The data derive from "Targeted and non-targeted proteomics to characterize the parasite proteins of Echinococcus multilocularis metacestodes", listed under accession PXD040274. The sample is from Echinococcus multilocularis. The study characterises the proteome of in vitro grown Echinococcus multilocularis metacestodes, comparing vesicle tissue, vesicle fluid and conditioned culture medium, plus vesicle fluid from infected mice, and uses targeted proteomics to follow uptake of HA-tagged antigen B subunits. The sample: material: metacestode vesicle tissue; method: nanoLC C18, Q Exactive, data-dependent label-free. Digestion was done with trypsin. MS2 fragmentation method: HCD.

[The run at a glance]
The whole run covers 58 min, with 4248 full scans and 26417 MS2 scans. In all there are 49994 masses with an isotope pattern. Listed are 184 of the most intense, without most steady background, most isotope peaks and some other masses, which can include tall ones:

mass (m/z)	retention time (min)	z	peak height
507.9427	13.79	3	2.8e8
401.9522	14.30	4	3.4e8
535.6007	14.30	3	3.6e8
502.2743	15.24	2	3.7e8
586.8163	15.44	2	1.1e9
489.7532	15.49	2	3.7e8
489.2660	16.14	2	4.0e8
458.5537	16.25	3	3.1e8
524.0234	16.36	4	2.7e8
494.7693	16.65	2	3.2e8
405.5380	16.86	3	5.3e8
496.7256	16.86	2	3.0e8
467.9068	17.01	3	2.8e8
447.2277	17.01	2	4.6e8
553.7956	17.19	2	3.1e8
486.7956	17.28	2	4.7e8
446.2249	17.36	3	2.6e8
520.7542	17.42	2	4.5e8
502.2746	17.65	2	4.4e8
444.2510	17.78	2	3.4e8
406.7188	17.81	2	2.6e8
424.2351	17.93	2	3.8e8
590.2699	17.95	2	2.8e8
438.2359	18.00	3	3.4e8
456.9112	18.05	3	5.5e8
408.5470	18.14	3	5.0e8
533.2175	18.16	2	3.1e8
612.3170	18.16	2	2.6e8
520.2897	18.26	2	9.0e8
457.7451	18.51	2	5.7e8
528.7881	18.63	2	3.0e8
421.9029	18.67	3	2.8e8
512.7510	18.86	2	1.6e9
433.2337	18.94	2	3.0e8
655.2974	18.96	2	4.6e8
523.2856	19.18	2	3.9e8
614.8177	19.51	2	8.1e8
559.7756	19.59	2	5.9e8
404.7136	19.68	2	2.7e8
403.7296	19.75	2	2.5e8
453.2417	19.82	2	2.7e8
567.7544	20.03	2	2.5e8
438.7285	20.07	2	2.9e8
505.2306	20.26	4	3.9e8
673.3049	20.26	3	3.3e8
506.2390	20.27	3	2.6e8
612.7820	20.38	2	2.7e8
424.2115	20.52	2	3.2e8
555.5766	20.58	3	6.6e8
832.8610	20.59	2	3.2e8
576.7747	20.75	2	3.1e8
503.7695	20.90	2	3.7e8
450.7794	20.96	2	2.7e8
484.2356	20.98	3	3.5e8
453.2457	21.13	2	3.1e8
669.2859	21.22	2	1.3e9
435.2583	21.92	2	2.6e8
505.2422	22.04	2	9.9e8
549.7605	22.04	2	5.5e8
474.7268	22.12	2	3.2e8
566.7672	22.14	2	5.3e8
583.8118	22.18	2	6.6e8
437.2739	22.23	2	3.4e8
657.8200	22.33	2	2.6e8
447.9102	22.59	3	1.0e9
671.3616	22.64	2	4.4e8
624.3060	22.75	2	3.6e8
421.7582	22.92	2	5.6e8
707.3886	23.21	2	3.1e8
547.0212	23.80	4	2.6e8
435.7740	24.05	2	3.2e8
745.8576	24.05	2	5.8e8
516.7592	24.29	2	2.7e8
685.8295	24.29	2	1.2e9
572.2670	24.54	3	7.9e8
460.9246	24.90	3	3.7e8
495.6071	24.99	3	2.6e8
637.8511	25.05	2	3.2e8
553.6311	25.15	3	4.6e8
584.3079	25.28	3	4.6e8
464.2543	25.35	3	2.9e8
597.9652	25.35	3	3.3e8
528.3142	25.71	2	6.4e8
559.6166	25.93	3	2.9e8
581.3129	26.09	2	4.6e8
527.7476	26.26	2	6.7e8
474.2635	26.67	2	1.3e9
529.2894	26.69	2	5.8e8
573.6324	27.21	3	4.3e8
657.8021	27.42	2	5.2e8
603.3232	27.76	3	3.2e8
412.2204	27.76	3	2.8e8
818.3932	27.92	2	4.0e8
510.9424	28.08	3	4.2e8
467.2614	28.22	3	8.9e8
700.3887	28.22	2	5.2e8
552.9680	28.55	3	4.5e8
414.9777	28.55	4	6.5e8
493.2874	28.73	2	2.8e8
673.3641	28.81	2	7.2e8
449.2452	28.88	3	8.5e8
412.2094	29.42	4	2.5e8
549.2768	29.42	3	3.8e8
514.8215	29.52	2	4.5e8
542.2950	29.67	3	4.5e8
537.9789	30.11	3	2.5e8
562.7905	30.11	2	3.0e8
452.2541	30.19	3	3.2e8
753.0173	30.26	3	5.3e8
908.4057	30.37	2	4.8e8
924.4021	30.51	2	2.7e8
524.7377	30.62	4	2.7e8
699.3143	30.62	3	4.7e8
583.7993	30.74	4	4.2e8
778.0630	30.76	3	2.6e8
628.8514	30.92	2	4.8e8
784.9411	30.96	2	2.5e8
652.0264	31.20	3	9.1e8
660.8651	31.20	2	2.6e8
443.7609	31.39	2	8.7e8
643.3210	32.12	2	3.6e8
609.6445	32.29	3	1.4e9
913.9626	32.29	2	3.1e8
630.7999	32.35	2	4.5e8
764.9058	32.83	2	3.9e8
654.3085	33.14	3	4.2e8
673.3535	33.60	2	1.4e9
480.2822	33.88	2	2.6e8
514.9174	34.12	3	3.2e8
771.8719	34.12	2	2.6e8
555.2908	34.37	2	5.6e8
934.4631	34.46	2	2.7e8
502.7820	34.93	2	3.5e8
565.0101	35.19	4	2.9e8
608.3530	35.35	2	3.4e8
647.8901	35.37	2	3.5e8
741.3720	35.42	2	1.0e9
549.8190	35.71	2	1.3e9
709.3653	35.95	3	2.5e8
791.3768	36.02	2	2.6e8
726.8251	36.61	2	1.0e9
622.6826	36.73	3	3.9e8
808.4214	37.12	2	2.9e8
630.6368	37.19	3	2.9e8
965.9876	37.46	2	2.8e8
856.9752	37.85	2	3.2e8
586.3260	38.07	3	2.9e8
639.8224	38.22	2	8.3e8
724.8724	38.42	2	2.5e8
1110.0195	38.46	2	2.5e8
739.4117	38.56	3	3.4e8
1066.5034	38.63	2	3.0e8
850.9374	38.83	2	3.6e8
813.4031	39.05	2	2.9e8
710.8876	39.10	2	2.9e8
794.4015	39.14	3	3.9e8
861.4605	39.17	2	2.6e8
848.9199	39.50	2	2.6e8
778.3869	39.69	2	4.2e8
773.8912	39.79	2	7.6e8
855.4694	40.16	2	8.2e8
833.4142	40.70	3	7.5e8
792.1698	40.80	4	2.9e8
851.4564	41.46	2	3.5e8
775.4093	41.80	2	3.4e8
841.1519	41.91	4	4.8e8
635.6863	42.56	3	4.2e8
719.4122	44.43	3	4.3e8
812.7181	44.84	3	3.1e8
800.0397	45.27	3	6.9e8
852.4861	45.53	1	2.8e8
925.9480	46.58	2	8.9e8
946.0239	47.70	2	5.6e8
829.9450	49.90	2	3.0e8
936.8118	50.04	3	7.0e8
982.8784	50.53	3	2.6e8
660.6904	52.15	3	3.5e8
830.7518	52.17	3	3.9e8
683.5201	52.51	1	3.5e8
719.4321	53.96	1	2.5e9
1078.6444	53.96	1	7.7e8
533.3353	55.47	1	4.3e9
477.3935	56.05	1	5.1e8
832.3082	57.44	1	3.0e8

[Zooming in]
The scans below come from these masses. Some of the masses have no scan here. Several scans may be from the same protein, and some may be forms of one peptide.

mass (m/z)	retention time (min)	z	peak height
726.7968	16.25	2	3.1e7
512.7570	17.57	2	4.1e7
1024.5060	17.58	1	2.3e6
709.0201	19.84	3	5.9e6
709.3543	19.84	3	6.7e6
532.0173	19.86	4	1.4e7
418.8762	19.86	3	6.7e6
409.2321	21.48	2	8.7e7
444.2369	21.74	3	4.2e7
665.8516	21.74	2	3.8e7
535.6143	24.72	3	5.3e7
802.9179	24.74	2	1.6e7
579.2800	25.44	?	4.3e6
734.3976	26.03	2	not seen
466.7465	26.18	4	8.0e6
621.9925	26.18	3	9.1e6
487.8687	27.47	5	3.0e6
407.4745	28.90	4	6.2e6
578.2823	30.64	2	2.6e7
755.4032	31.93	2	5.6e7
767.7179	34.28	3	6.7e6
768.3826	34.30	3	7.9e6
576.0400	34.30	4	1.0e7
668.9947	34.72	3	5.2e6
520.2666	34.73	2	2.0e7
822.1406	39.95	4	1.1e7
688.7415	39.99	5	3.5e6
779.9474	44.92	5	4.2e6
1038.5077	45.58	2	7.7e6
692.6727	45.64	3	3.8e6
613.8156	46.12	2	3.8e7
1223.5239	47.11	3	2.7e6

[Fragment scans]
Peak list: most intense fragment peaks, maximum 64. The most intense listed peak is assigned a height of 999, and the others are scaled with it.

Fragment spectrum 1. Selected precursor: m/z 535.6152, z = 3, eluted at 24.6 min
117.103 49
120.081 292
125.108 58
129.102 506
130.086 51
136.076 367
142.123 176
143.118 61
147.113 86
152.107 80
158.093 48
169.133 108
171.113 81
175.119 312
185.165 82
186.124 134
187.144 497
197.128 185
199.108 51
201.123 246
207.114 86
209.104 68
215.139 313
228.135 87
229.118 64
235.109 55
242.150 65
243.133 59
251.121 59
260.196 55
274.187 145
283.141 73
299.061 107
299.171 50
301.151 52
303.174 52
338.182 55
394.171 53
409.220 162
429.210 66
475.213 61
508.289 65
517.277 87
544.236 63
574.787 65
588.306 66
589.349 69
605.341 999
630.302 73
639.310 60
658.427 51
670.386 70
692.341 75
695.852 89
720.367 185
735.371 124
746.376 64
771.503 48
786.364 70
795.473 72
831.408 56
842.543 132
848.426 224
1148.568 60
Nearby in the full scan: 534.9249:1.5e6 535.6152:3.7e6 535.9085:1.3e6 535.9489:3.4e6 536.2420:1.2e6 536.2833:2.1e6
Call: LTLEDGKQDPVAYR
Confidence in the match: firm
Protein: glutamine--tRNA ligase (EmuJ_000248300, A0A087W1R7)
What each peak is: 175.119 y1; 338.182 y2; 409.220 y3; 508.289 y4; 605.341 y5; 303.174 y5++; 720.367 y6; 848.426 y7; 517.277 y9++; 1148.568 y10; 574.787 y10++; 639.310 y11++; 695.852 y12++; 746.376 y13++; 215.139 b2; 158.093 y1-NH3; 630.302 y11-H2O++; 197.128 b2-H2O; 187.144 a2; 143.118 internal-VA-CO; 171.113 internal-VA; 186.124 internal-GK; 207.114 internal-AY-CO; 235.109 internal-AY; 243.133 internal-LE; 301.151 internal-DGK; 429.210 internal-DGKQ; 136.076 imm(Y)
Another precursor seems to contribute: VQAIIELKR [z=2] - 228.135 b2; 299.171 b3; 658.427 y5; 771.503 y6; 842.543 y7

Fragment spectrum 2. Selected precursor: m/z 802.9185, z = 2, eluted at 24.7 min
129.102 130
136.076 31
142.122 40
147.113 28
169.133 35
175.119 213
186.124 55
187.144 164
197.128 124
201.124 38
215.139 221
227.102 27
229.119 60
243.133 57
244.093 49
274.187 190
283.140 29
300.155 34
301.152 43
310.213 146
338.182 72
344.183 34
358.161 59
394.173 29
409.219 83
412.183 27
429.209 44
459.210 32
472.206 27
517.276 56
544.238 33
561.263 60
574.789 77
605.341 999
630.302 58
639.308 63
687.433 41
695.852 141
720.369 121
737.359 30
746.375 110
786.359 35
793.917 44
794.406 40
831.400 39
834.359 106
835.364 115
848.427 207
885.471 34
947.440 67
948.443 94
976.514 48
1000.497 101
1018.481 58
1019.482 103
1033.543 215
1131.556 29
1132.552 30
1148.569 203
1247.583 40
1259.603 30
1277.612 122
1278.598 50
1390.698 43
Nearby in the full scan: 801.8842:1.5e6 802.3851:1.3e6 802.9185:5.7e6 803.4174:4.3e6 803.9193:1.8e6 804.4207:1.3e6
The same neutral mass as scan 1, in a different charge state and at about the same time. Shared peaks include that scan's y6, y7, y9++, y10, y10++, y11++, y12++ and y13++.
Call: LTLEDGKQDPVAYR
Confidence in the match: firm
Protein: glutamine--tRNA ligase (EmuJ_000248300, A0A087W1R7)
What each peak is: 175.119 y1; 338.182 y2; 409.219 y3; 605.341 y5; 720.369 y6; 848.427 y7; 976.514 y8; 1033.543 y9; 517.276 y9++; 1148.569 y10; 574.789 y10++; 1277.612 y11; 639.308 y11++; 1390.698 y12; 695.852 y12++; 746.375 y13++; 215.139 b2; 885.471 b8; 1000.497 b9; 831.400 y7-NH3; 1259.603 y11-H2O; 630.302 y11-H2O++; 197.128 b2-H2O; 310.213 b3-H2O; 187.144 a2; 793.917 p-H2O++; 794.406 p-NH3++; 186.124 internal-GK; 243.133 internal-LE; 244.093 internal-QD; 301.152 internal-DGK; 344.183 internal-TLE; 358.161 internal-LED; 429.209 internal-DGKQ; 459.210 internal-TLED; 136.076 imm(Y)
Another precursor seems to contribute: VEQDLALGTDAEGER [z=2] - 229.119 b2; 472.206 b4; 561.263 y5; 834.359 y8; 947.440 y9; 1018.481 y10

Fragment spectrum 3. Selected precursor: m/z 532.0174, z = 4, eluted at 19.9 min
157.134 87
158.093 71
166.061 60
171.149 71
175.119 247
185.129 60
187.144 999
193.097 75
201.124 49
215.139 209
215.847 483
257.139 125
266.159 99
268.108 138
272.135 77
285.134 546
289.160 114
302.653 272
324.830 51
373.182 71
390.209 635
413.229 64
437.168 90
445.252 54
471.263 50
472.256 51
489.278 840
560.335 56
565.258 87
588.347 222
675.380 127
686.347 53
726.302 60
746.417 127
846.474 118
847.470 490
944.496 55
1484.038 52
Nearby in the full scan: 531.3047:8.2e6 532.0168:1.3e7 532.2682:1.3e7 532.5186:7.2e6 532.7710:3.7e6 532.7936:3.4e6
Call: FHKPGENYKTDGYVVTNR
Confidence in the match: good
Protein: glutamine--tRNA ligase (EmuJ_000248300, A0A087W1R7)
What each peak is: 175.119 y1; 289.160 y2; 390.209 y3; 489.278 y4; 588.347 y5; 285.134 b2; 413.229 b3; 158.093 y1-NH3; 272.135 y2-NH3; 373.182 y3-NH3; 471.263 y4-H2O; 472.256 y4-NH3; 257.139 a2; 201.124 internal-VT; 266.159 internal-HK; 437.168 internal-TDGY

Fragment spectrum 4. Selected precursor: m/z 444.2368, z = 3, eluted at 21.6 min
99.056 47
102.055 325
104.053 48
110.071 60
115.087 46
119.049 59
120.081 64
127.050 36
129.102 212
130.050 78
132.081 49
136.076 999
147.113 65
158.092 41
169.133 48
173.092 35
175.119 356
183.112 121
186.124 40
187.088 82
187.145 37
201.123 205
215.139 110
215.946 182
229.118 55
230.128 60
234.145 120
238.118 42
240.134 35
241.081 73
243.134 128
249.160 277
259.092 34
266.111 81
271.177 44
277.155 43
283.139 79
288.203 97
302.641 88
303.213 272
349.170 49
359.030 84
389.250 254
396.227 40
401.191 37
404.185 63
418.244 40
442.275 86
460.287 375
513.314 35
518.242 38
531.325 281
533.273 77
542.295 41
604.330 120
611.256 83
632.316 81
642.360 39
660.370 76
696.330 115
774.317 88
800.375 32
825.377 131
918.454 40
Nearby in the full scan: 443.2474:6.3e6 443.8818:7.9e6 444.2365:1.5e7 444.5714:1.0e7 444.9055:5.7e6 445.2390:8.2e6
Call: NGKLEEEAATLR
Confidence in the match: firm
Protein: glutamine--tRNA ligase (EmuJ_000248300, A0A087W1R7)
What each peak is: 175.119 y1; 288.203 y2; 389.250 y3; 460.287 y4; 531.325 y5; 660.370 y6; 918.454 y8; 542.295 b5; 800.375 b7; 158.092 y1-NH3; 271.177 y2-NH3; 186.124 y3-H2O++; 442.275 y4-H2O; 513.314 y5-H2O; 642.360 y6-H2O; 283.139 b3-NH3; 396.227 b4-NH3; 102.055 imm(E)

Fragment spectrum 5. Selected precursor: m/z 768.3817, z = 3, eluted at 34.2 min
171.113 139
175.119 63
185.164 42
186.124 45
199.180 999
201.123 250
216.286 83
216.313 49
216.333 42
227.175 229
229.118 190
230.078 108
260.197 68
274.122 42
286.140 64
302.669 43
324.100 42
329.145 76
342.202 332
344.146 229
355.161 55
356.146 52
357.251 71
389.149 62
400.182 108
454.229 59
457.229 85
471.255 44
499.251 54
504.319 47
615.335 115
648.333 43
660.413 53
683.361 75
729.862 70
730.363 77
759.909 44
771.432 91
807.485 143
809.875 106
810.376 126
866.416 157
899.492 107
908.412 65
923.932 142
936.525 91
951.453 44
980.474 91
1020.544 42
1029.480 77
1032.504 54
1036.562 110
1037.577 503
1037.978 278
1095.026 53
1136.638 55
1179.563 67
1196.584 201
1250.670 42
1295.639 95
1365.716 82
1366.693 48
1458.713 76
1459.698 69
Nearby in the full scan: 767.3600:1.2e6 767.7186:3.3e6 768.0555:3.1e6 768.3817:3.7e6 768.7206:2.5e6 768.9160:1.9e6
Call: LIDLDLC[Carbamidomethyl]YVC[Carbamidomethyl]HQRPEELK selected as M+2
Confidence in the match: good
Protein: glutamine--tRNA ligase (EmuJ_000248300, A0A087W1R7)
What each peak is: 260.197 y2; 615.335 y5; 771.432 y6; 899.492 y7; 1036.562 y8; 1196.584 y9; 1295.639 y10; 648.333 y10++; 1458.713 y11; 729.862 y11++; 809.875 y12++; 866.416 y13++; 923.932 y14++; 980.474 y15++; 1037.978 y16++; 227.175 b2; 342.202 b3; 1179.563 y9-NH3; 1029.480 y16-NH3++; 199.180 a2; 201.123 internal-ID-CO; 229.118 internal-ID; 274.122 internal-LC[Carbamidomethyl]; 324.100 internal-C[Carbamidomethyl]Y; 344.146 internal-DLD; 356.146 internal-PEE; 389.149 internal-DLC[Carbamidomethyl]; 457.229 internal-IDLD; 730.363 y11++ M+1; 810.376 y12++ M+1

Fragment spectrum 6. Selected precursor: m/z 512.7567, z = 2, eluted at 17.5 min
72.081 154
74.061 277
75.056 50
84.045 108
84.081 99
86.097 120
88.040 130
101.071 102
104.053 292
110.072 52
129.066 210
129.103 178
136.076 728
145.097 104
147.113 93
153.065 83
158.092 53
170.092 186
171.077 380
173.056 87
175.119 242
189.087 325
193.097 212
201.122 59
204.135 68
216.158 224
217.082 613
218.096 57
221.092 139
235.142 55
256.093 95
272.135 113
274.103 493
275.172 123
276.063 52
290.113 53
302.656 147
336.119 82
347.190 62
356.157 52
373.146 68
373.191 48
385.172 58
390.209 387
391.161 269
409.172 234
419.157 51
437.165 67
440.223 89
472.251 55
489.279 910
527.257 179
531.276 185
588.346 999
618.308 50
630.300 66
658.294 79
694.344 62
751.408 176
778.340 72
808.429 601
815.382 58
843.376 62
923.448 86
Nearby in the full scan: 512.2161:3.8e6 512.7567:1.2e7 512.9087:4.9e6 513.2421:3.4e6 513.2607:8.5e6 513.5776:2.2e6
Relative to scan 3, the neutral mass is about 1100.54 Da lighter. The peaks in common include that scan's y1, y3, y4 and y5.
Call: TDGYVVTNR
Confidence in the match: firm
Protein: glutamine--tRNA ligase (EmuJ_000248300, A0A087W1R7)
What each peak is: 175.119 y1; 390.209 y3; 489.279 y4; 588.346 y5; 751.408 y6; 808.429 y7; 217.082 b2; 274.103 b3; 437.165 b4; 158.092 y1-NH3; 272.135 y2-NH3; 472.251 y4-NH3; 256.093 b3-H2O; 419.157 b4-H2O; 74.061 a1; 189.087 a2; 409.172 a4; 173.056 internal-DG; 193.097 internal-GY-CO; 201.122 internal-VT; 221.092 internal-GY; 336.119 internal-DGY; 72.081 imm(V); 88.040 imm(D); 136.076 imm(Y)

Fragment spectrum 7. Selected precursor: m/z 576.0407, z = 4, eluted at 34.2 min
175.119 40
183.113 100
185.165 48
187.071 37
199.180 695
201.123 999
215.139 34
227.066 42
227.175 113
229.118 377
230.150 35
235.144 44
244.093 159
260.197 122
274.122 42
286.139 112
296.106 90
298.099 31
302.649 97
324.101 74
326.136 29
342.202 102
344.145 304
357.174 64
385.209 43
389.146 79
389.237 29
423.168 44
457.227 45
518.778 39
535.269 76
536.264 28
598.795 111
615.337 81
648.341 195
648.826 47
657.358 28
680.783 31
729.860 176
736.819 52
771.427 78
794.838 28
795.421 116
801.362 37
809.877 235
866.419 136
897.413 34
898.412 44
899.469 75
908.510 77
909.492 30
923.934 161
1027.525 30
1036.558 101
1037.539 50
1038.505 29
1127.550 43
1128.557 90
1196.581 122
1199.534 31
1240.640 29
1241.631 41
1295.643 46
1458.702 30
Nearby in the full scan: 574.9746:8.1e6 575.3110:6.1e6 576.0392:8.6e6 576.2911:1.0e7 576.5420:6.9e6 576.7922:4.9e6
Call: LIDLDLC[Carbamidomethyl]YVC[Carbamidomethyl]HQRPEELK
Confidence in the match: firm
Protein: glutamine--tRNA ligase (EmuJ_000248300, A0A087W1R7)
What each peak is: 260.197 y2; 389.237 y3; 615.337 y5; 771.427 y6; 1036.558 y8; 518.778 y8++; 1196.581 y9; 598.795 y9++; 1295.643 y10; 648.341 y10++; 1458.702 y11; 729.860 y11++; 809.877 y12++; 866.419 y13++; 923.934 y14++; 227.175 b2; 342.202 b3; 801.362 y12-NH3++; 199.180 a2; 344.145 internal-DLD; 389.146 internal-DLC[Carbamidomethyl]; 423.168 internal-C[Carbamidomethyl]YV; 457.227 internal-IDLD

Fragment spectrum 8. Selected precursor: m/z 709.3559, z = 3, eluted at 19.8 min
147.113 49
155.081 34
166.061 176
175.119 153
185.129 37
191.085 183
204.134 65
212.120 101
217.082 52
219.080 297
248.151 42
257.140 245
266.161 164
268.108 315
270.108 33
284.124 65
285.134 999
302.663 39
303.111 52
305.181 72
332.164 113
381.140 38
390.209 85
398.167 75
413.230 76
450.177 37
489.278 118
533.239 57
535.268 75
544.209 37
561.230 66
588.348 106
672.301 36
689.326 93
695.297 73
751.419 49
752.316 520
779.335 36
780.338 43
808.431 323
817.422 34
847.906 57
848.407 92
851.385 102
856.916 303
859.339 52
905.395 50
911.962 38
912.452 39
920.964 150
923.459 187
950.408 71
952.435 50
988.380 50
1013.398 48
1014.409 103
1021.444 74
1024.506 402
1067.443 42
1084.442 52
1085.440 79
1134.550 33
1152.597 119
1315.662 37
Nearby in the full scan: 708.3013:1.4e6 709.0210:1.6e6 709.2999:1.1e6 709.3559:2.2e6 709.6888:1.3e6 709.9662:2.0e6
Call: FHKPGENYKTDGYVVTNR selected as M+1
Confidence in the match: firm
Protein: glutamine--tRNA ligase (EmuJ_000248300, A0A087W1R7)
What each peak is: 175.119 y1; 390.209 y3; 489.278 y4; 588.348 y5; 808.431 y7; 923.459 y8; 1024.506 y9; 1152.597 y10; 1315.662 y11; 856.916 y15++; 920.964 y16++; 285.134 b2; 413.230 b3; 847.906 y15-H2O++; 848.407 y15-NH3++; 911.962 y16-H2O++; 912.452 y16-NH3++; 257.140 a2; 155.081 internal-PG; 217.082 internal-TD; 266.161 internal-HK; 284.124 internal-PGE; 398.167 internal-PGEN; 561.230 internal-PGENY; 689.326 internal-PGENYK

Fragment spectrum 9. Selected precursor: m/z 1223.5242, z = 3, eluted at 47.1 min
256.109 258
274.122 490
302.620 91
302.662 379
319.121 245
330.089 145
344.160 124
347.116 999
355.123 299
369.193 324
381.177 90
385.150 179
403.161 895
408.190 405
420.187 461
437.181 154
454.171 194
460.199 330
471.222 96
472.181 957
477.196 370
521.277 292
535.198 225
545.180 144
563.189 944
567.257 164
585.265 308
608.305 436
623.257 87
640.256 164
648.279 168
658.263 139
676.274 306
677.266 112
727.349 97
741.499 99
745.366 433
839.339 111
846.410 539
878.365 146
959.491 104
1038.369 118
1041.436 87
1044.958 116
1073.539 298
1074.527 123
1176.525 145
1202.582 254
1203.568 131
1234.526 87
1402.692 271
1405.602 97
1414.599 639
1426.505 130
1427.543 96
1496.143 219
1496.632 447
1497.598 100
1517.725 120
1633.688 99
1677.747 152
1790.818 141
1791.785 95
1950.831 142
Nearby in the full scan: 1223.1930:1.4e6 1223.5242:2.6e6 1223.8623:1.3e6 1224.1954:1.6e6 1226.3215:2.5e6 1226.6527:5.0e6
Call: SEWC[Carbamidomethyl]IYPTYDYTHC[Carbamidomethyl]LC[Carbamidomethyl]DSIENITHSLC[Carbamidomethyl]TK selected as M+2
Confidence in the match: firm
Protein: glutamine--tRNA ligase (EmuJ_000248300, A0A087W1R7)
What each peak is: 408.190 y3; 521.277 y4; 608.305 y5; 745.366 y6; 846.410 y7; 959.491 y8; 1073.539 y9; 1202.582 y10; 1402.692 y12; 1517.725 y13; 1677.747 y14; 1790.818 y15; 1176.525 y19++; 1414.599 y23++; 1496.143 y24++; 403.161 b3; 563.189 b4; 676.274 b5; 839.339 b6; 727.349 y6-H2O; 1405.602 y23-H2O++; 385.150 b3-H2O; 545.180 b4-H2O; 658.263 b5-H2O; 535.198 a4; 648.279 a5; 274.122 internal-C[Carbamidomethyl]I; 319.121 internal-WC[Carbamidomethyl]-CO; 347.116 internal-WC[Carbamidomethyl]; 437.181 internal-C[Carbamidomethyl]IY; 460.199 internal-WC[Carbamidomethyl]I; 477.196 internal-PTYD; 640.256 internal-PTYDY; 1496.632 y24++ M+1

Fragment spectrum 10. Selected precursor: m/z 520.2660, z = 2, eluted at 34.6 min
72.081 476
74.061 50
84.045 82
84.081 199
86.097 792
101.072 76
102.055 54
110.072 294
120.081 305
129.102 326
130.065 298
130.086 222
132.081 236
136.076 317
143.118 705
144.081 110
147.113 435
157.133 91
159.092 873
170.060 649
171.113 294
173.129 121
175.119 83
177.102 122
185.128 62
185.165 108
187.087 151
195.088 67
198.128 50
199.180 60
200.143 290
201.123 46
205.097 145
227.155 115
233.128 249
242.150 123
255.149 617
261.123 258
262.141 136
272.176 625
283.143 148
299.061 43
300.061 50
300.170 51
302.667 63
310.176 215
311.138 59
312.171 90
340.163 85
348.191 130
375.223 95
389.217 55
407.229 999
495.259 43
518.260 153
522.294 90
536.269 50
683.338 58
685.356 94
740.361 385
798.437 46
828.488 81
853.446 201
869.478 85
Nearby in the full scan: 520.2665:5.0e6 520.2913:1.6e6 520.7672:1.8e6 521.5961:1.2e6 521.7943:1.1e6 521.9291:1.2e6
Call: WLGFEPYK
Confidence in the match: firm
Protein: glutamine--tRNA ligase (EmuJ_000248300, A0A087W1R7)
What each peak is: 147.113 y1; 310.176 y2; 407.229 y3; 536.269 y4; 683.338 y5; 740.361 y6; 853.446 y7; 300.170 b2; 129.102 y1-H2O; 130.086 y1-NH3; 389.217 y3-H2O; 518.260 y4-H2O; 272.176 a2; 143.118 internal-LG-CO; 171.113 internal-LG; 177.102 internal-GF-CO; 205.097 internal-GF; 233.128 internal-PY-CO; 261.123 internal-PY; 84.045 imm(E-H2O); 84.081 imm(K-NH3); 86.097 imm(L/I); 102.055 imm(E); 120.081 imm(F); 136.076 imm(Y); 159.092 imm(W)

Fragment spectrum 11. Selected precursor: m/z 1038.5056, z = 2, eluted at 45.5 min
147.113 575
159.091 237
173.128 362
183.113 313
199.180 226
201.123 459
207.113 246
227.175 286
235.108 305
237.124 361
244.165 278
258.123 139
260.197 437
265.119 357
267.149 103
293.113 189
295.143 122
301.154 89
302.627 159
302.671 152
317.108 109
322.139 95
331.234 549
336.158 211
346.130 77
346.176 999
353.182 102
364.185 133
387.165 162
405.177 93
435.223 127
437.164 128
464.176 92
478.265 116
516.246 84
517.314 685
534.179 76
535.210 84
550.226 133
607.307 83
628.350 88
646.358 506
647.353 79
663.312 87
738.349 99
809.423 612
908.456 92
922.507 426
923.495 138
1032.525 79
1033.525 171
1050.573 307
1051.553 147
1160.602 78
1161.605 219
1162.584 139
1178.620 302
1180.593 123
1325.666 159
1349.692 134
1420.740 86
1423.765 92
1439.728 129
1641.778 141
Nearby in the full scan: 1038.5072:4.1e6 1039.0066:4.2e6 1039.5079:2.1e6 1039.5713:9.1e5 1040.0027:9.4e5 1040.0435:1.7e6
Call: VTYASDNFQQLYEWALK
Confidence in the match: firm
Protein: glutamine--tRNA ligase (EmuJ_000248300, A0A087W1R7)
What each peak is: 147.113 y1; 260.197 y2; 331.234 y3; 517.314 y4; 646.358 y5; 809.423 y6; 922.507 y7; 1050.573 y8; 1178.620 y9; 1325.666 y10; 1439.728 y11; 1641.778 y13; 201.123 b2; 364.185 b3; 435.223 b4; 628.350 y5-H2O; 1033.525 y8-NH3; 1160.602 y9-H2O; 1161.605 y9-NH3; 183.113 b2-H2O; 346.176 b3-H2O; 173.128 a2; 207.113 internal-YA-CO; 235.108 internal-YA; 237.124 internal-TY-CO; 258.123 internal-WA; 265.119 internal-TY; 293.113 internal-YE; 317.108 internal-SDN; 322.139 internal-YAS; 336.158 internal-TYA; 387.165 internal-EWA; 437.164 internal-YASD; 464.176 internal-SDNF; 550.226 internal-YEWA; 159.091 imm(W)

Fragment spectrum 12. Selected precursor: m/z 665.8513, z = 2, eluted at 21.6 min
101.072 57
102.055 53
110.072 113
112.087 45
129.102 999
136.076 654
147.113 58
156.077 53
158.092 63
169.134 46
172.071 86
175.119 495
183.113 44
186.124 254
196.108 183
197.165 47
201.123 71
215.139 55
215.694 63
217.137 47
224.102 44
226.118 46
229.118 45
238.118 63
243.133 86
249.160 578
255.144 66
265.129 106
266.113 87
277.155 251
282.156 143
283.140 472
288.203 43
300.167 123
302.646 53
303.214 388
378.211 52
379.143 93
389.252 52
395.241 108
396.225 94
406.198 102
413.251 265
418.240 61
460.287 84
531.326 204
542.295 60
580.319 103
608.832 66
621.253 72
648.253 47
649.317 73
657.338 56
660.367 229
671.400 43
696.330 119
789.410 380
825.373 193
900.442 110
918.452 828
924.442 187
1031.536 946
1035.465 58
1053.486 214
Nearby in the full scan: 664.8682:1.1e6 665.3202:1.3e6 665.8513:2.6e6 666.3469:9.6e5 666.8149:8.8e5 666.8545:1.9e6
Same neutral mass as scan 4, at another charge and at about the same time. The peaks in common include scan 4's b5, y1, y2, y3, y4, y5, y6 and y8.
Call: NGKLEEEAATLR
Confidence in the match: firm
Protein: glutamine--tRNA ligase (EmuJ_000248300, A0A087W1R7)
What each peak is: 175.119 y1; 288.203 y2; 389.252 y3; 460.287 y4; 531.326 y5; 660.367 y6; 789.410 y7; 918.452 y8; 1031.536 y9; 580.319 y10++; 608.832 y11++; 172.071 b2; 300.167 b3; 413.251 b4; 542.295 b5; 158.092 y1-NH3; 900.442 y8-H2O; 282.156 b3-H2O; 283.140 b3-NH3; 395.241 b4-H2O; 396.225 b4-NH3; 924.442 b9-H2O; 657.338 p-NH3++; 186.124 internal-GK; 215.139 internal-TL; 243.133 internal-LE; 102.055 imm(E); 112.087 imm(R-NH3)

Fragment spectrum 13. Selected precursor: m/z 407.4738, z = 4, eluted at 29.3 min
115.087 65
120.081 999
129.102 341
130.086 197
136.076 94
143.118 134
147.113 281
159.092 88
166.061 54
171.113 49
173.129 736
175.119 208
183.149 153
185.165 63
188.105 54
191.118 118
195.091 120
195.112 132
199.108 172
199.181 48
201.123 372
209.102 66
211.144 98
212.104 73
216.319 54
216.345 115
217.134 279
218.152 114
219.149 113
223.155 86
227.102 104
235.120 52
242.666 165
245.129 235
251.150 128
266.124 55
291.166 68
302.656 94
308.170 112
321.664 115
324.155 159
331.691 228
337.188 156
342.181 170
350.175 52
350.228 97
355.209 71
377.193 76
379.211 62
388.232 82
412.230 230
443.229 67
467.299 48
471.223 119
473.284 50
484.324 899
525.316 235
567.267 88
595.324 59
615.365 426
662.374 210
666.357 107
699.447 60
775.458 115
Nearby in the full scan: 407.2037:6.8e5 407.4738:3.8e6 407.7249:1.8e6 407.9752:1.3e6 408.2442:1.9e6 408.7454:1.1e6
Call: FPPEPNGILHIGHAK
Confidence in the match: firm
Protein: glutamine--tRNA ligase (EmuJ_000248300, A0A087W1R7)
What each peak is: 147.113 y1; 218.152 y2; 355.209 y3; 412.230 y4; 525.316 y5; 662.374 y6; 331.691 y6++; 775.458 y7; 388.232 y7++; 473.284 y9++; 245.129 b2; 342.181 b3; 471.223 b4; 129.102 y1-H2O; 130.086 y1-NH3; 201.123 y2-NH3; 217.134 a2; 443.229 a4; 266.124 internal-GHA; 308.170 internal-HIG; 324.155 internal-PPE; 379.211 internal-IGHA; 120.081 imm(F)

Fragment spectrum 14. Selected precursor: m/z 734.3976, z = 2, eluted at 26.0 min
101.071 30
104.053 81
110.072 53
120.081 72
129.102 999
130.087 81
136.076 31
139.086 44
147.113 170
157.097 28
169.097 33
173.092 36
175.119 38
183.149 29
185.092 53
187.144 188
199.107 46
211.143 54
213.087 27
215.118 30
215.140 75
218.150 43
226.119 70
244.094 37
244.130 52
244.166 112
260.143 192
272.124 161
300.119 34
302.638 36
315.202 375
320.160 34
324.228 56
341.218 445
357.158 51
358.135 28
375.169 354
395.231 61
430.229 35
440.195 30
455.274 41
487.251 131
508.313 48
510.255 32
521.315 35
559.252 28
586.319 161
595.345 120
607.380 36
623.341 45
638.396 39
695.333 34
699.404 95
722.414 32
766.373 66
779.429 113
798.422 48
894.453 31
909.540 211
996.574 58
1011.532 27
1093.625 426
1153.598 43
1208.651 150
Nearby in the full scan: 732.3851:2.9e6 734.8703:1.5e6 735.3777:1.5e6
Call: MKDPSPLIVGDPAK
Confidence in the match: firm
Protein: glutamine--tRNA ligase (EmuJ_000248300, A0A087W1R7)
What each peak is: 147.113 y1; 218.150 y2; 315.202 y3; 430.229 y4; 487.251 y5; 586.319 y6; 699.404 y7; 909.540 y9; 455.274 y9++; 996.574 y10; 1093.625 y11; 1208.651 y12; 260.143 b2; 375.169 b3; 559.252 b5; 1153.598 b11; 129.102 y1-H2O; 130.087 y1-NH3; 357.158 b3-H2O; 157.097 internal-VG; 169.097 internal-PA; 183.149 internal-PL-CO; 185.092 internal-PS; 211.143 internal-PL; 213.087 internal-DP; 244.130 internal-KD; 272.124 internal-VGD; 300.119 internal-DPS; 324.228 internal-PLI; 395.231 internal-PSPL; 508.313 internal-PSPLI; 595.345 internal-PLIVGD; 607.380 internal-PSPLIV; 104.053 imm(M)

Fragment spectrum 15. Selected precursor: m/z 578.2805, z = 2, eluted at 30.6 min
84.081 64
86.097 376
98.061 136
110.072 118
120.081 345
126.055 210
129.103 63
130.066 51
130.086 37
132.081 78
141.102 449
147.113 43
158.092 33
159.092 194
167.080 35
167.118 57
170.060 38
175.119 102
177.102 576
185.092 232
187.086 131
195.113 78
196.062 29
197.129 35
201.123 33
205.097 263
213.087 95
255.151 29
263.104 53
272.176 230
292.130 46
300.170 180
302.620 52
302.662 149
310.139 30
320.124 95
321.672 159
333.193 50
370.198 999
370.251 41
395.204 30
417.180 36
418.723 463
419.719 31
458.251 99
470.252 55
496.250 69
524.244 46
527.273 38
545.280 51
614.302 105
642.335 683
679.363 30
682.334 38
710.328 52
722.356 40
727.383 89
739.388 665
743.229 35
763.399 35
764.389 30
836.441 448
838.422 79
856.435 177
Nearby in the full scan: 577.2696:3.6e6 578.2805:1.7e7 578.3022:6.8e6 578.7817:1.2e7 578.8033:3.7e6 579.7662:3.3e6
Call: GFDPPPSPWR
Confidence in the match: firm
Protein: glutamine--tRNA ligase (EmuJ_000248300, A0A087W1R7)
What each peak is: 175.119 y1; 458.251 y3; 545.280 y4; 642.335 y5; 321.672 y5++; 739.388 y6; 370.198 y6++; 836.441 y7; 418.723 y7++; 205.097 b2; 320.124 b3; 417.180 b4; 158.092 y1-NH3; 527.273 y4-H2O; 722.356 y6-NH3; 187.086 b2-H2O; 177.102 a2; 292.130 a3; 167.080 internal-PS-H2O; 167.118 internal-PP-CO; 185.092 internal-PS; 195.113 internal-PP; 213.087 internal-DP; 263.104 internal-FD; 310.139 internal-DPP; 120.081 imm(F); 159.092 imm(W)
Another precursor seems to contribute: LWEISGHWK [z=2] - 147.113 y1; 300.170 b2; 333.193 y2; 470.252 y3; 614.302 y5; 727.383 y6; 856.435 y7

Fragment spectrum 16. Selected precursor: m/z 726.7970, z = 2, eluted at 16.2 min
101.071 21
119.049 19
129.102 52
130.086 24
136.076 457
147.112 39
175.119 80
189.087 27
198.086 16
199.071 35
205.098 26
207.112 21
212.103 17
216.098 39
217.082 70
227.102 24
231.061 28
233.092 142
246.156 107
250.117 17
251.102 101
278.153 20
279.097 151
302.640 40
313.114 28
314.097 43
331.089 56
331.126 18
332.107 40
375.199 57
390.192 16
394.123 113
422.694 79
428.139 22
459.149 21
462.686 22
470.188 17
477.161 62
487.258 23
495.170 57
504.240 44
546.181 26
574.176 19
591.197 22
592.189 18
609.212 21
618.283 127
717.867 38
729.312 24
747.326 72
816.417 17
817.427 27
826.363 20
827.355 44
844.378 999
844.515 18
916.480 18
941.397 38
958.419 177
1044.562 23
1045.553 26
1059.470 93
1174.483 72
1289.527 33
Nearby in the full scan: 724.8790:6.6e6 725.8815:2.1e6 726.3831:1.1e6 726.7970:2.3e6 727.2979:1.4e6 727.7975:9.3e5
Call: YDDTNPENEEAR
Confidence in the match: firm
Protein: glutamine--tRNA ligase (EmuJ_000248300, A0A087W1R7)
What each peak is: 175.119 y1; 246.156 y2; 375.199 y3; 504.240 y4; 618.283 y5; 747.326 y6; 844.378 y7; 422.694 y7++; 958.419 y8; 1059.470 y9; 1289.527 y11; 279.097 b2; 394.123 b3; 495.170 b4; 609.212 b5; 729.312 y6-H2O; 826.363 y7-H2O; 827.355 y7-NH3; 941.397 y8-NH3; 477.161 b4-H2O; 592.189 b5-NH3; 251.102 a2; 189.087 internal-DT-CO; 198.086 internal-TN-H2O; 199.071 internal-DT-H2O; 212.103 internal-NP; 216.098 internal-TN; 217.082 internal-DT; 227.102 internal-PE; 231.061 internal-DD; 313.114 internal-DTN-H2O; 314.097 internal-DDT-H2O; 331.126 internal-DTN; 332.107 internal-DDT; 470.188 internal-PENE; 136.076 imm(Y)

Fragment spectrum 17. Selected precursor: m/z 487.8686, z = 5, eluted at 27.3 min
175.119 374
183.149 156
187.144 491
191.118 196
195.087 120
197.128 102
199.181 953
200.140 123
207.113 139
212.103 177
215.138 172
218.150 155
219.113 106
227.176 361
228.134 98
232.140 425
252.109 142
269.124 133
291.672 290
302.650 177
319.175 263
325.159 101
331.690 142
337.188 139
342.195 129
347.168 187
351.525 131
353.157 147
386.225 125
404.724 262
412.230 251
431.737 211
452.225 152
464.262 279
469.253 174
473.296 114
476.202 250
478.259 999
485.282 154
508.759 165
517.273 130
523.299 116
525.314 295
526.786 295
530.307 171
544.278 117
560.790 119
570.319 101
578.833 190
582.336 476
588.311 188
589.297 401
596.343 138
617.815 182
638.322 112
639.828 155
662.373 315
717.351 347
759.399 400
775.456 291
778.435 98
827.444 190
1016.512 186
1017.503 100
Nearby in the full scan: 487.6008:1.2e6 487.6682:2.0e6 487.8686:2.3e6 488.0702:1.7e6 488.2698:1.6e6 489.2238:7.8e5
Call: TGGHVVTRFPPEPNGILHIGHAK selected as M+1
Confidence in the match: firm
Protein: glutamine--tRNA ligase (EmuJ_000248300, A0A087W1R7)
What each peak is: 218.150 y2; 412.230 y4; 525.314 y5; 662.373 y6; 331.690 y6++; 775.456 y7; 530.307 y10++; 578.833 y11++; 386.225 y11+++; 353.157 b4; 452.225 b5; 404.724 b8++; 478.259 b9++; 319.175 b9+++; 526.786 b10++; 351.525 b10+++; 639.828 b12++; 200.140 y2-H2O; 570.319 y11-NH3++; 469.253 b9-H2O++; 325.159 a4; 252.109 internal-GGH; 269.124 internal-PNG

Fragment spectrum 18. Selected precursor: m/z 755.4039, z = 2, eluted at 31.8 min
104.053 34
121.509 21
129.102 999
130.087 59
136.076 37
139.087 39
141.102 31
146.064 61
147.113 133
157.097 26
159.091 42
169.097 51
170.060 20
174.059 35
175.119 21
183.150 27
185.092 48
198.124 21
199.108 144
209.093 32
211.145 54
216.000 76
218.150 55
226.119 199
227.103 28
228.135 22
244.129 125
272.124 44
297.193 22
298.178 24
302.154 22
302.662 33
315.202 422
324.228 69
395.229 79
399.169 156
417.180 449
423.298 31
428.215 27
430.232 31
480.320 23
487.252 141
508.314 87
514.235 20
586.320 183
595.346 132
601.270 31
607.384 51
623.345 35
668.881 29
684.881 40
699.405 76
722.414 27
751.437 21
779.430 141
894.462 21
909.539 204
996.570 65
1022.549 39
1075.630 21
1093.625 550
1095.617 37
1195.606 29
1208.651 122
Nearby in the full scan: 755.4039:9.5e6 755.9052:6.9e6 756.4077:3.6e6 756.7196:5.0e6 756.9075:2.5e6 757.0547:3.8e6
Relative to scan 14, this peptide measures about 42.01 Da heavier. Shared peaks include that scan's y4, y5, y6, y7, y9, y10, y11 and y12. Moved by the same mass: that scan's b2 to 302.154, b3 to 417.180, b5 to 601.270, b11 to 1195.606.
Call: [Acetyl]-MKDPSPLIVGDPAK
Confidence in the match: firm
Protein: glutamine--tRNA ligase (EmuJ_000248300, A0A087W1R7)
What each peak is: 147.113 y1; 218.150 y2; 315.202 y3; 430.232 y4; 487.252 y5; 586.320 y6; 699.405 y7; 909.539 y9; 996.570 y10; 1093.625 y11; 1208.651 y12; 668.881 y13++; 174.059 b1; 302.154 b2; 417.180 b3; 514.235 b4; 601.270 b5; 1195.606 b11; 129.102 y1-H2O; 130.087 y1-NH3; 297.193 y3-H2O; 298.178 y3-NH3; 399.169 b3-H2O; 146.064 a1; 141.102 internal-PA-CO; 157.097 internal-VG; 169.097 internal-PA; 183.150 internal-PL-CO; 185.092 internal-PS; 211.145 internal-PL; 244.129 internal-KD; 272.124 internal-VGD; 324.228 internal-PLI; 395.229 internal-PSPL; 423.298 internal-PLIV; 428.215 internal-KDPS; 480.320 internal-PLIVG; 508.314 internal-PSPLI; 595.346 internal-PLIVGD; 607.384 internal-PSPLIV; 104.053 imm(M)

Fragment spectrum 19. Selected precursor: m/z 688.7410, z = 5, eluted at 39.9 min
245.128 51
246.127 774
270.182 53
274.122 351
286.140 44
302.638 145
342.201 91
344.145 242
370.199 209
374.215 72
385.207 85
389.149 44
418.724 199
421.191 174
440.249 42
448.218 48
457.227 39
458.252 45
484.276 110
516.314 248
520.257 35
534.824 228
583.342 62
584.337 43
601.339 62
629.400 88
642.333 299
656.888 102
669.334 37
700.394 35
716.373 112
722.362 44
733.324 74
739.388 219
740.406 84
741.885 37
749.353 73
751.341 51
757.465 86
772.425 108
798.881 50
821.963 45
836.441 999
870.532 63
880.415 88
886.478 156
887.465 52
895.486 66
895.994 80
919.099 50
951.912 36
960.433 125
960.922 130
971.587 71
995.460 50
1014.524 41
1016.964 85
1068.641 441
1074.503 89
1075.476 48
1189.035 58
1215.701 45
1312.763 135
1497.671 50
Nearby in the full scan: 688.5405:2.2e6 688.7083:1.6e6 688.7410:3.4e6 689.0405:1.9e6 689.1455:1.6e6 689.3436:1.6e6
Call: LIDLDLC[Carbamidomethyl]YVC[Carbamidomethyl]HQRPEELKGFDPPPSPWR selected as M+2
Confidence in the match: tentative
Protein: glutamine--tRNA ligase (EmuJ_000248300, A0A087W1R7), if the peptide is right
What each peak is: 458.252 y3; 642.333 y5; 739.388 y6; 370.199 y6++; 836.441 y7; 418.724 y7++; 919.099 y22+++; 342.201 b3; 722.362 y6-NH3; 344.145 internal-DLD; 389.149 internal-DLC[Carbamidomethyl]; 448.218 internal-KGFD; 457.227 internal-IDLD

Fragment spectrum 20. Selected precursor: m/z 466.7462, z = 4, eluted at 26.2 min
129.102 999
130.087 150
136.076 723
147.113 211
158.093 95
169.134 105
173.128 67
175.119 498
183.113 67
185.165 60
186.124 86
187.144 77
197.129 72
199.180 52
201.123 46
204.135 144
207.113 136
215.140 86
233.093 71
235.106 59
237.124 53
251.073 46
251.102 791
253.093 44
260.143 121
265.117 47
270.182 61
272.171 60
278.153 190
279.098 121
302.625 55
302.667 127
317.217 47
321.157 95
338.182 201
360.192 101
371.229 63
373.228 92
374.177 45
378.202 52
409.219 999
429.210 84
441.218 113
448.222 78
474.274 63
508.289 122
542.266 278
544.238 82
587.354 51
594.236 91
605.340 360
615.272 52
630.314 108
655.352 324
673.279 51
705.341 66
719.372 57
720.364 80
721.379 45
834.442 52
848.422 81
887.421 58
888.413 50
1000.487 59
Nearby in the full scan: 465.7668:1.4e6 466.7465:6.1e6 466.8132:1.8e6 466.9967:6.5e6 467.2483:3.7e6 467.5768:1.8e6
Relative to scan 1, the neutral mass is about 259.13 Da heavier. Shared peaks include that scan's y1, y2, y3, y4, y5, y6 and y7. Moved by the same mass: scan 1's b2 to 474.274 (b4 here).
Call: MKLTLEDGKQDPVAYR
Confidence in the match: firm
Protein: glutamine--tRNA ligase (EmuJ_000248300, A0A087W1R7)
What each peak is: 175.119 y1; 338.182 y2; 409.219 y3; 508.289 y4; 605.340 y5; 720.364 y6; 848.422 y7; 260.143 b2; 373.228 b3; 474.274 b4; 587.354 b5; 630.314 b11++; 158.093 y1-NH3; 321.157 y2-NH3; 719.372 b13-H2O++; 429.210 internal-DGKQ; 136.076 imm(Y)

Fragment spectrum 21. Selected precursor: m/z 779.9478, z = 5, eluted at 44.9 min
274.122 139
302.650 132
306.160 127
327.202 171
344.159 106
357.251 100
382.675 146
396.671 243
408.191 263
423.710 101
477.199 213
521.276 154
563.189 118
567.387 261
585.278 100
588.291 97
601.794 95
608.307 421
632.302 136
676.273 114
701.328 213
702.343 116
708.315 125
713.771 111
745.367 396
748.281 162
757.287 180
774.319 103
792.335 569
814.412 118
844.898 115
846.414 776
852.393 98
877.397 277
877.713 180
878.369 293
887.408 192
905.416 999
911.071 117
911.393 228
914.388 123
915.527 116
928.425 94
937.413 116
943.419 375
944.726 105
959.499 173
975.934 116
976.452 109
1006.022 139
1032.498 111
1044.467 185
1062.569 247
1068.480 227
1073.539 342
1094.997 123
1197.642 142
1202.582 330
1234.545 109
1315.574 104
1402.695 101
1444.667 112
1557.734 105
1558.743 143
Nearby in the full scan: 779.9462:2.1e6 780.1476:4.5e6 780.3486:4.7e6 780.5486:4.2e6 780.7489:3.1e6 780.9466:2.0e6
Call: TKSEWC[Carbamidomethyl]IYPTYDYTHC[Carbamidomethyl]LC[Carbamidomethyl]DSIENITHSLC[Carbamidomethyl]TK
Confidence in the match: firm
Protein: glutamine--tRNA ligase (EmuJ_000248300, A0A087W1R7)
What each peak is: 408.191 y3; 521.276 y4; 608.307 y5; 745.367 y6; 846.414 y7; 423.710 y7++; 959.499 y8; 1073.539 y9; 1202.582 y10; 601.794 y10++; 1402.695 y12; 975.934 y16++; 1044.467 y17++; 1094.997 y18++; 1315.574 y21++; 911.071 y22+++; 943.419 y23+++; 632.302 b5; 792.335 b6; 396.671 b6++; 905.416 b7; 1068.480 b8; 774.319 b6-H2O; 887.408 b7-H2O; 274.122 internal-C[Carbamidomethyl]I; 477.199 internal-PTYD; 563.189 internal-SEWC[Carbamidomethyl]
Another precursor seems to contribute: NVISETVFHITEEDGVPIIPK [z=3] - 327.202 b3; 357.251 y3; 567.387 y5; 1197.642 y11

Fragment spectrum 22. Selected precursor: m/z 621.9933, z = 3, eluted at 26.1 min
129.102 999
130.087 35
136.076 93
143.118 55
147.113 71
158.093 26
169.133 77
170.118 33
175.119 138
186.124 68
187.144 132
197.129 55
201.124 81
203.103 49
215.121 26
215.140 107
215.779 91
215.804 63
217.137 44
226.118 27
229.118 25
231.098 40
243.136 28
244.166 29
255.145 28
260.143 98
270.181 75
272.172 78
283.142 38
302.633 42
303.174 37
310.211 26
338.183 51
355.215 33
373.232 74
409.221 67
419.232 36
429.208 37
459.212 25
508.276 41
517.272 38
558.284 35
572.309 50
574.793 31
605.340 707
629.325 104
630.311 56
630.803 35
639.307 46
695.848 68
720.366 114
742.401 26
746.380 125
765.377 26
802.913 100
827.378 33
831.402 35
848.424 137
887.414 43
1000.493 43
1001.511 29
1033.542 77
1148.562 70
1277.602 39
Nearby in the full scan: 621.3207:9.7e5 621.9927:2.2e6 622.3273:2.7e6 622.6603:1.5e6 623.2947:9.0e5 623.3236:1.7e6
The same neutral mass as scan 20, in a different charge state and at about the same time. Recurring here: that scan's b3, b11++, y1, y2, y3, y5, y6 and y7.
Call: MKLTLEDGKQDPVAYR
Confidence in the match: firm
Protein: glutamine--tRNA ligase (EmuJ_000248300, A0A087W1R7)
What each peak is: 175.119 y1; 338.183 y2; 409.221 y3; 605.340 y5; 303.174 y5++; 720.366 y6; 848.424 y7; 1033.542 y9; 517.272 y9++; 1148.562 y10; 574.793 y10++; 1277.602 y11; 639.307 y11++; 695.848 y12++; 746.380 y13++; 802.913 y14++; 260.143 b2; 373.232 b3; 630.311 b11++; 158.093 y1-NH3; 831.402 y7-NH3; 508.276 y9-H2O++; 630.803 y11-NH3++; 355.215 b3-H2O; 169.133 internal-PV-CO; 186.124 internal-GK; 187.144 internal-LT-CO; 197.129 internal-PV; 215.140 internal-LT; 243.136 internal-LE; 429.208 internal-DGKQ; 136.076 imm(Y)

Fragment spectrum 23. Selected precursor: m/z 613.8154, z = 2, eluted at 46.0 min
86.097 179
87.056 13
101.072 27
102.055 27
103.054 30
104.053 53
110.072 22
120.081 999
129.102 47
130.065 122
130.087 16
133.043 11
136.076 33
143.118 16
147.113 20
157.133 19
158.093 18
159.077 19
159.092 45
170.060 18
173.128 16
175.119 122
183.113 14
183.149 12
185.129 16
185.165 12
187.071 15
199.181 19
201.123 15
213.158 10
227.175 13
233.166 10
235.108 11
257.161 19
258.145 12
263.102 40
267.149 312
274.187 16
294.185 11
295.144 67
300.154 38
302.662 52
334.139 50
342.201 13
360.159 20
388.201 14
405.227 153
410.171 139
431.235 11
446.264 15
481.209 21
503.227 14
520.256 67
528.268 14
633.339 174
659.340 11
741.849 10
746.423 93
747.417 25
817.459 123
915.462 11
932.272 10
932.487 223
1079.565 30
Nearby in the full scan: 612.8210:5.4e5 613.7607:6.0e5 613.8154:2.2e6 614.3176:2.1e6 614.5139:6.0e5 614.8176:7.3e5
Call: FFDAILDMVR
Confidence in the match: firm
Protein: glutamine--tRNA ligase (EmuJ_000248300, A0A087W1R7)
What each peak is: 175.119 y1; 274.187 y2; 405.227 y3; 520.256 y4; 633.339 y5; 746.423 y6; 817.459 y7; 932.487 y8; 1079.565 y9; 295.144 b2; 410.171 b3; 481.209 b4; 158.093 y1-NH3; 257.161 y2-NH3; 388.201 y3-NH3; 503.227 y4-NH3; 915.462 y8-NH3; 267.149 a2; 157.133 internal-AI-CO; 159.077 internal-DA-CO; 185.129 internal-AI; 187.071 internal-DA; 199.181 internal-IL-CO; 227.175 internal-IL; 235.108 internal-FD-CO; 263.102 internal-FD; 300.154 internal-DAI; 334.139 internal-FDA; 342.201 internal-ILD; 360.159 internal-LDM; 86.097 imm(L/I); 104.053 imm(M); 120.081 imm(F)

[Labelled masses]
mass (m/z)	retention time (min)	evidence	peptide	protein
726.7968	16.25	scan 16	YDDTNPENEEAR	glutamine--tRNA ligase (A0A087W1R7)
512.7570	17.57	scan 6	TDGYVVTNR	glutamine--tRNA ligase (A0A087W1R7)
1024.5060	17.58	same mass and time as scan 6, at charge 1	TDGYVVTNR	glutamine--tRNA ligase (A0A087W1R7)
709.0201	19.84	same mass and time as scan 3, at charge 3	FHKPGENYKTDGYVVTNR	glutamine--tRNA ligase (A0A087W1R7)
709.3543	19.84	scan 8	FHKPGENYKTDGYVVTNR selected as M+1	glutamine--tRNA ligase (A0A087W1R7)
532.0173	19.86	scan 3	FHKPGENYKTDGYVVTNR	glutamine--tRNA ligase (A0A087W1R7)
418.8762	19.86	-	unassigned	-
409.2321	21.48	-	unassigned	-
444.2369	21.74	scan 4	NGKLEEEAATLR	glutamine--tRNA ligase (A0A087W1R7)
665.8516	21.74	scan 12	NGKLEEEAATLR	glutamine--tRNA ligase (A0A087W1R7)
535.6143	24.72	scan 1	LTLEDGKQDPVAYR	glutamine--tRNA ligase (A0A087W1R7)
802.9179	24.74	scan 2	LTLEDGKQDPVAYR	glutamine--tRNA ligase (A0A087W1R7)
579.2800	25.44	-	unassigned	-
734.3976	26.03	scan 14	MKDPSPLIVGDPAK	glutamine--tRNA ligase (A0A087W1R7)
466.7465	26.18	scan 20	MKLTLEDGKQDPVAYR	glutamine--tRNA ligase (A0A087W1R7)
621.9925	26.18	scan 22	MKLTLEDGKQDPVAYR	glutamine--tRNA ligase (A0A087W1R7)
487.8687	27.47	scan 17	TGGHVVTRFPPEPNGILHIGHAK selected as M+1	glutamine--tRNA ligase (A0A087W1R7)
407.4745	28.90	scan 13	FPPEPNGILHIGHAK	glutamine--tRNA ligase (A0A087W1R7)
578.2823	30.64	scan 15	GFDPPPSPWR	glutamine--tRNA ligase (A0A087W1R7)
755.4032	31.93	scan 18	[Acetyl]-MKDPSPLIVGDPAK	glutamine--tRNA ligase (A0A087W1R7)
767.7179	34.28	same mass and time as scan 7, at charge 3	LIDLDLC[Carbamidomethyl]YVC[Carbamidomethyl]HQRPEELK	glutamine--tRNA ligase (A0A087W1R7)
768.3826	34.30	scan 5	LIDLDLC[Carbamidomethyl]YVC[Carbamidomethyl]HQRPEELK selected as M+2	glutamine--tRNA ligase (A0A087W1R7)
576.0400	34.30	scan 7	LIDLDLC[Carbamidomethyl]YVC[Carbamidomethyl]HQRPEELK	glutamine--tRNA ligase (A0A087W1R7)
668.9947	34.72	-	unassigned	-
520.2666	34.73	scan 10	WLGFEPYK	glutamine--tRNA ligase (A0A087W1R7)
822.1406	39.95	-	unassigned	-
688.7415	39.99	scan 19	LIDLDLC[Carbamidomethyl]YVC[Carbamidomethyl]HQRPEELKGFDPPPSPWR selected as M+2 (uncertain)	glutamine--tRNA ligase (A0A087W1R7), if the peptide is right
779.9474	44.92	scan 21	TKSEWC[Carbamidomethyl]IYPTYDYTHC[Carbamidomethyl]LC[Carbamidomethyl]DSIENITHSLC[Carbamidomethyl]TK	glutamine--tRNA ligase (A0A087W1R7)
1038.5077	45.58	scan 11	VTYASDNFQQLYEWALK	glutamine--tRNA ligase (A0A087W1R7)
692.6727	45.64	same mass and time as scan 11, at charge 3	VTYASDNFQQLYEWALK	glutamine--tRNA ligase (A0A087W1R7)
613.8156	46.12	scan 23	FFDAILDMVR	glutamine--tRNA ligase (A0A087W1R7)
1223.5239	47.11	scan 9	SEWC[Carbamidomethyl]IYPTYDYTHC[Carbamidomethyl]LC[Carbamidomethyl]DSIENITHSLC[Carbamidomethyl]TK selected as M+2	glutamine--tRNA ligase (A0A087W1R7)

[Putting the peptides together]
- Scans 1, 2, 3, 4, 5, 6, 7, 8, 9, 10, 11, 12, 13, 14, 15, 16, 17, 18, 20, 21, 22 and 23: 16 peptides of glutamine--tRNA ligase (EmuJ_000248300, A0A087W1R7). These scans cover residues 1-32, 44-66, 86-160, 176-203 and 212-242 of its 601 residues. Scan 19 may belong here too.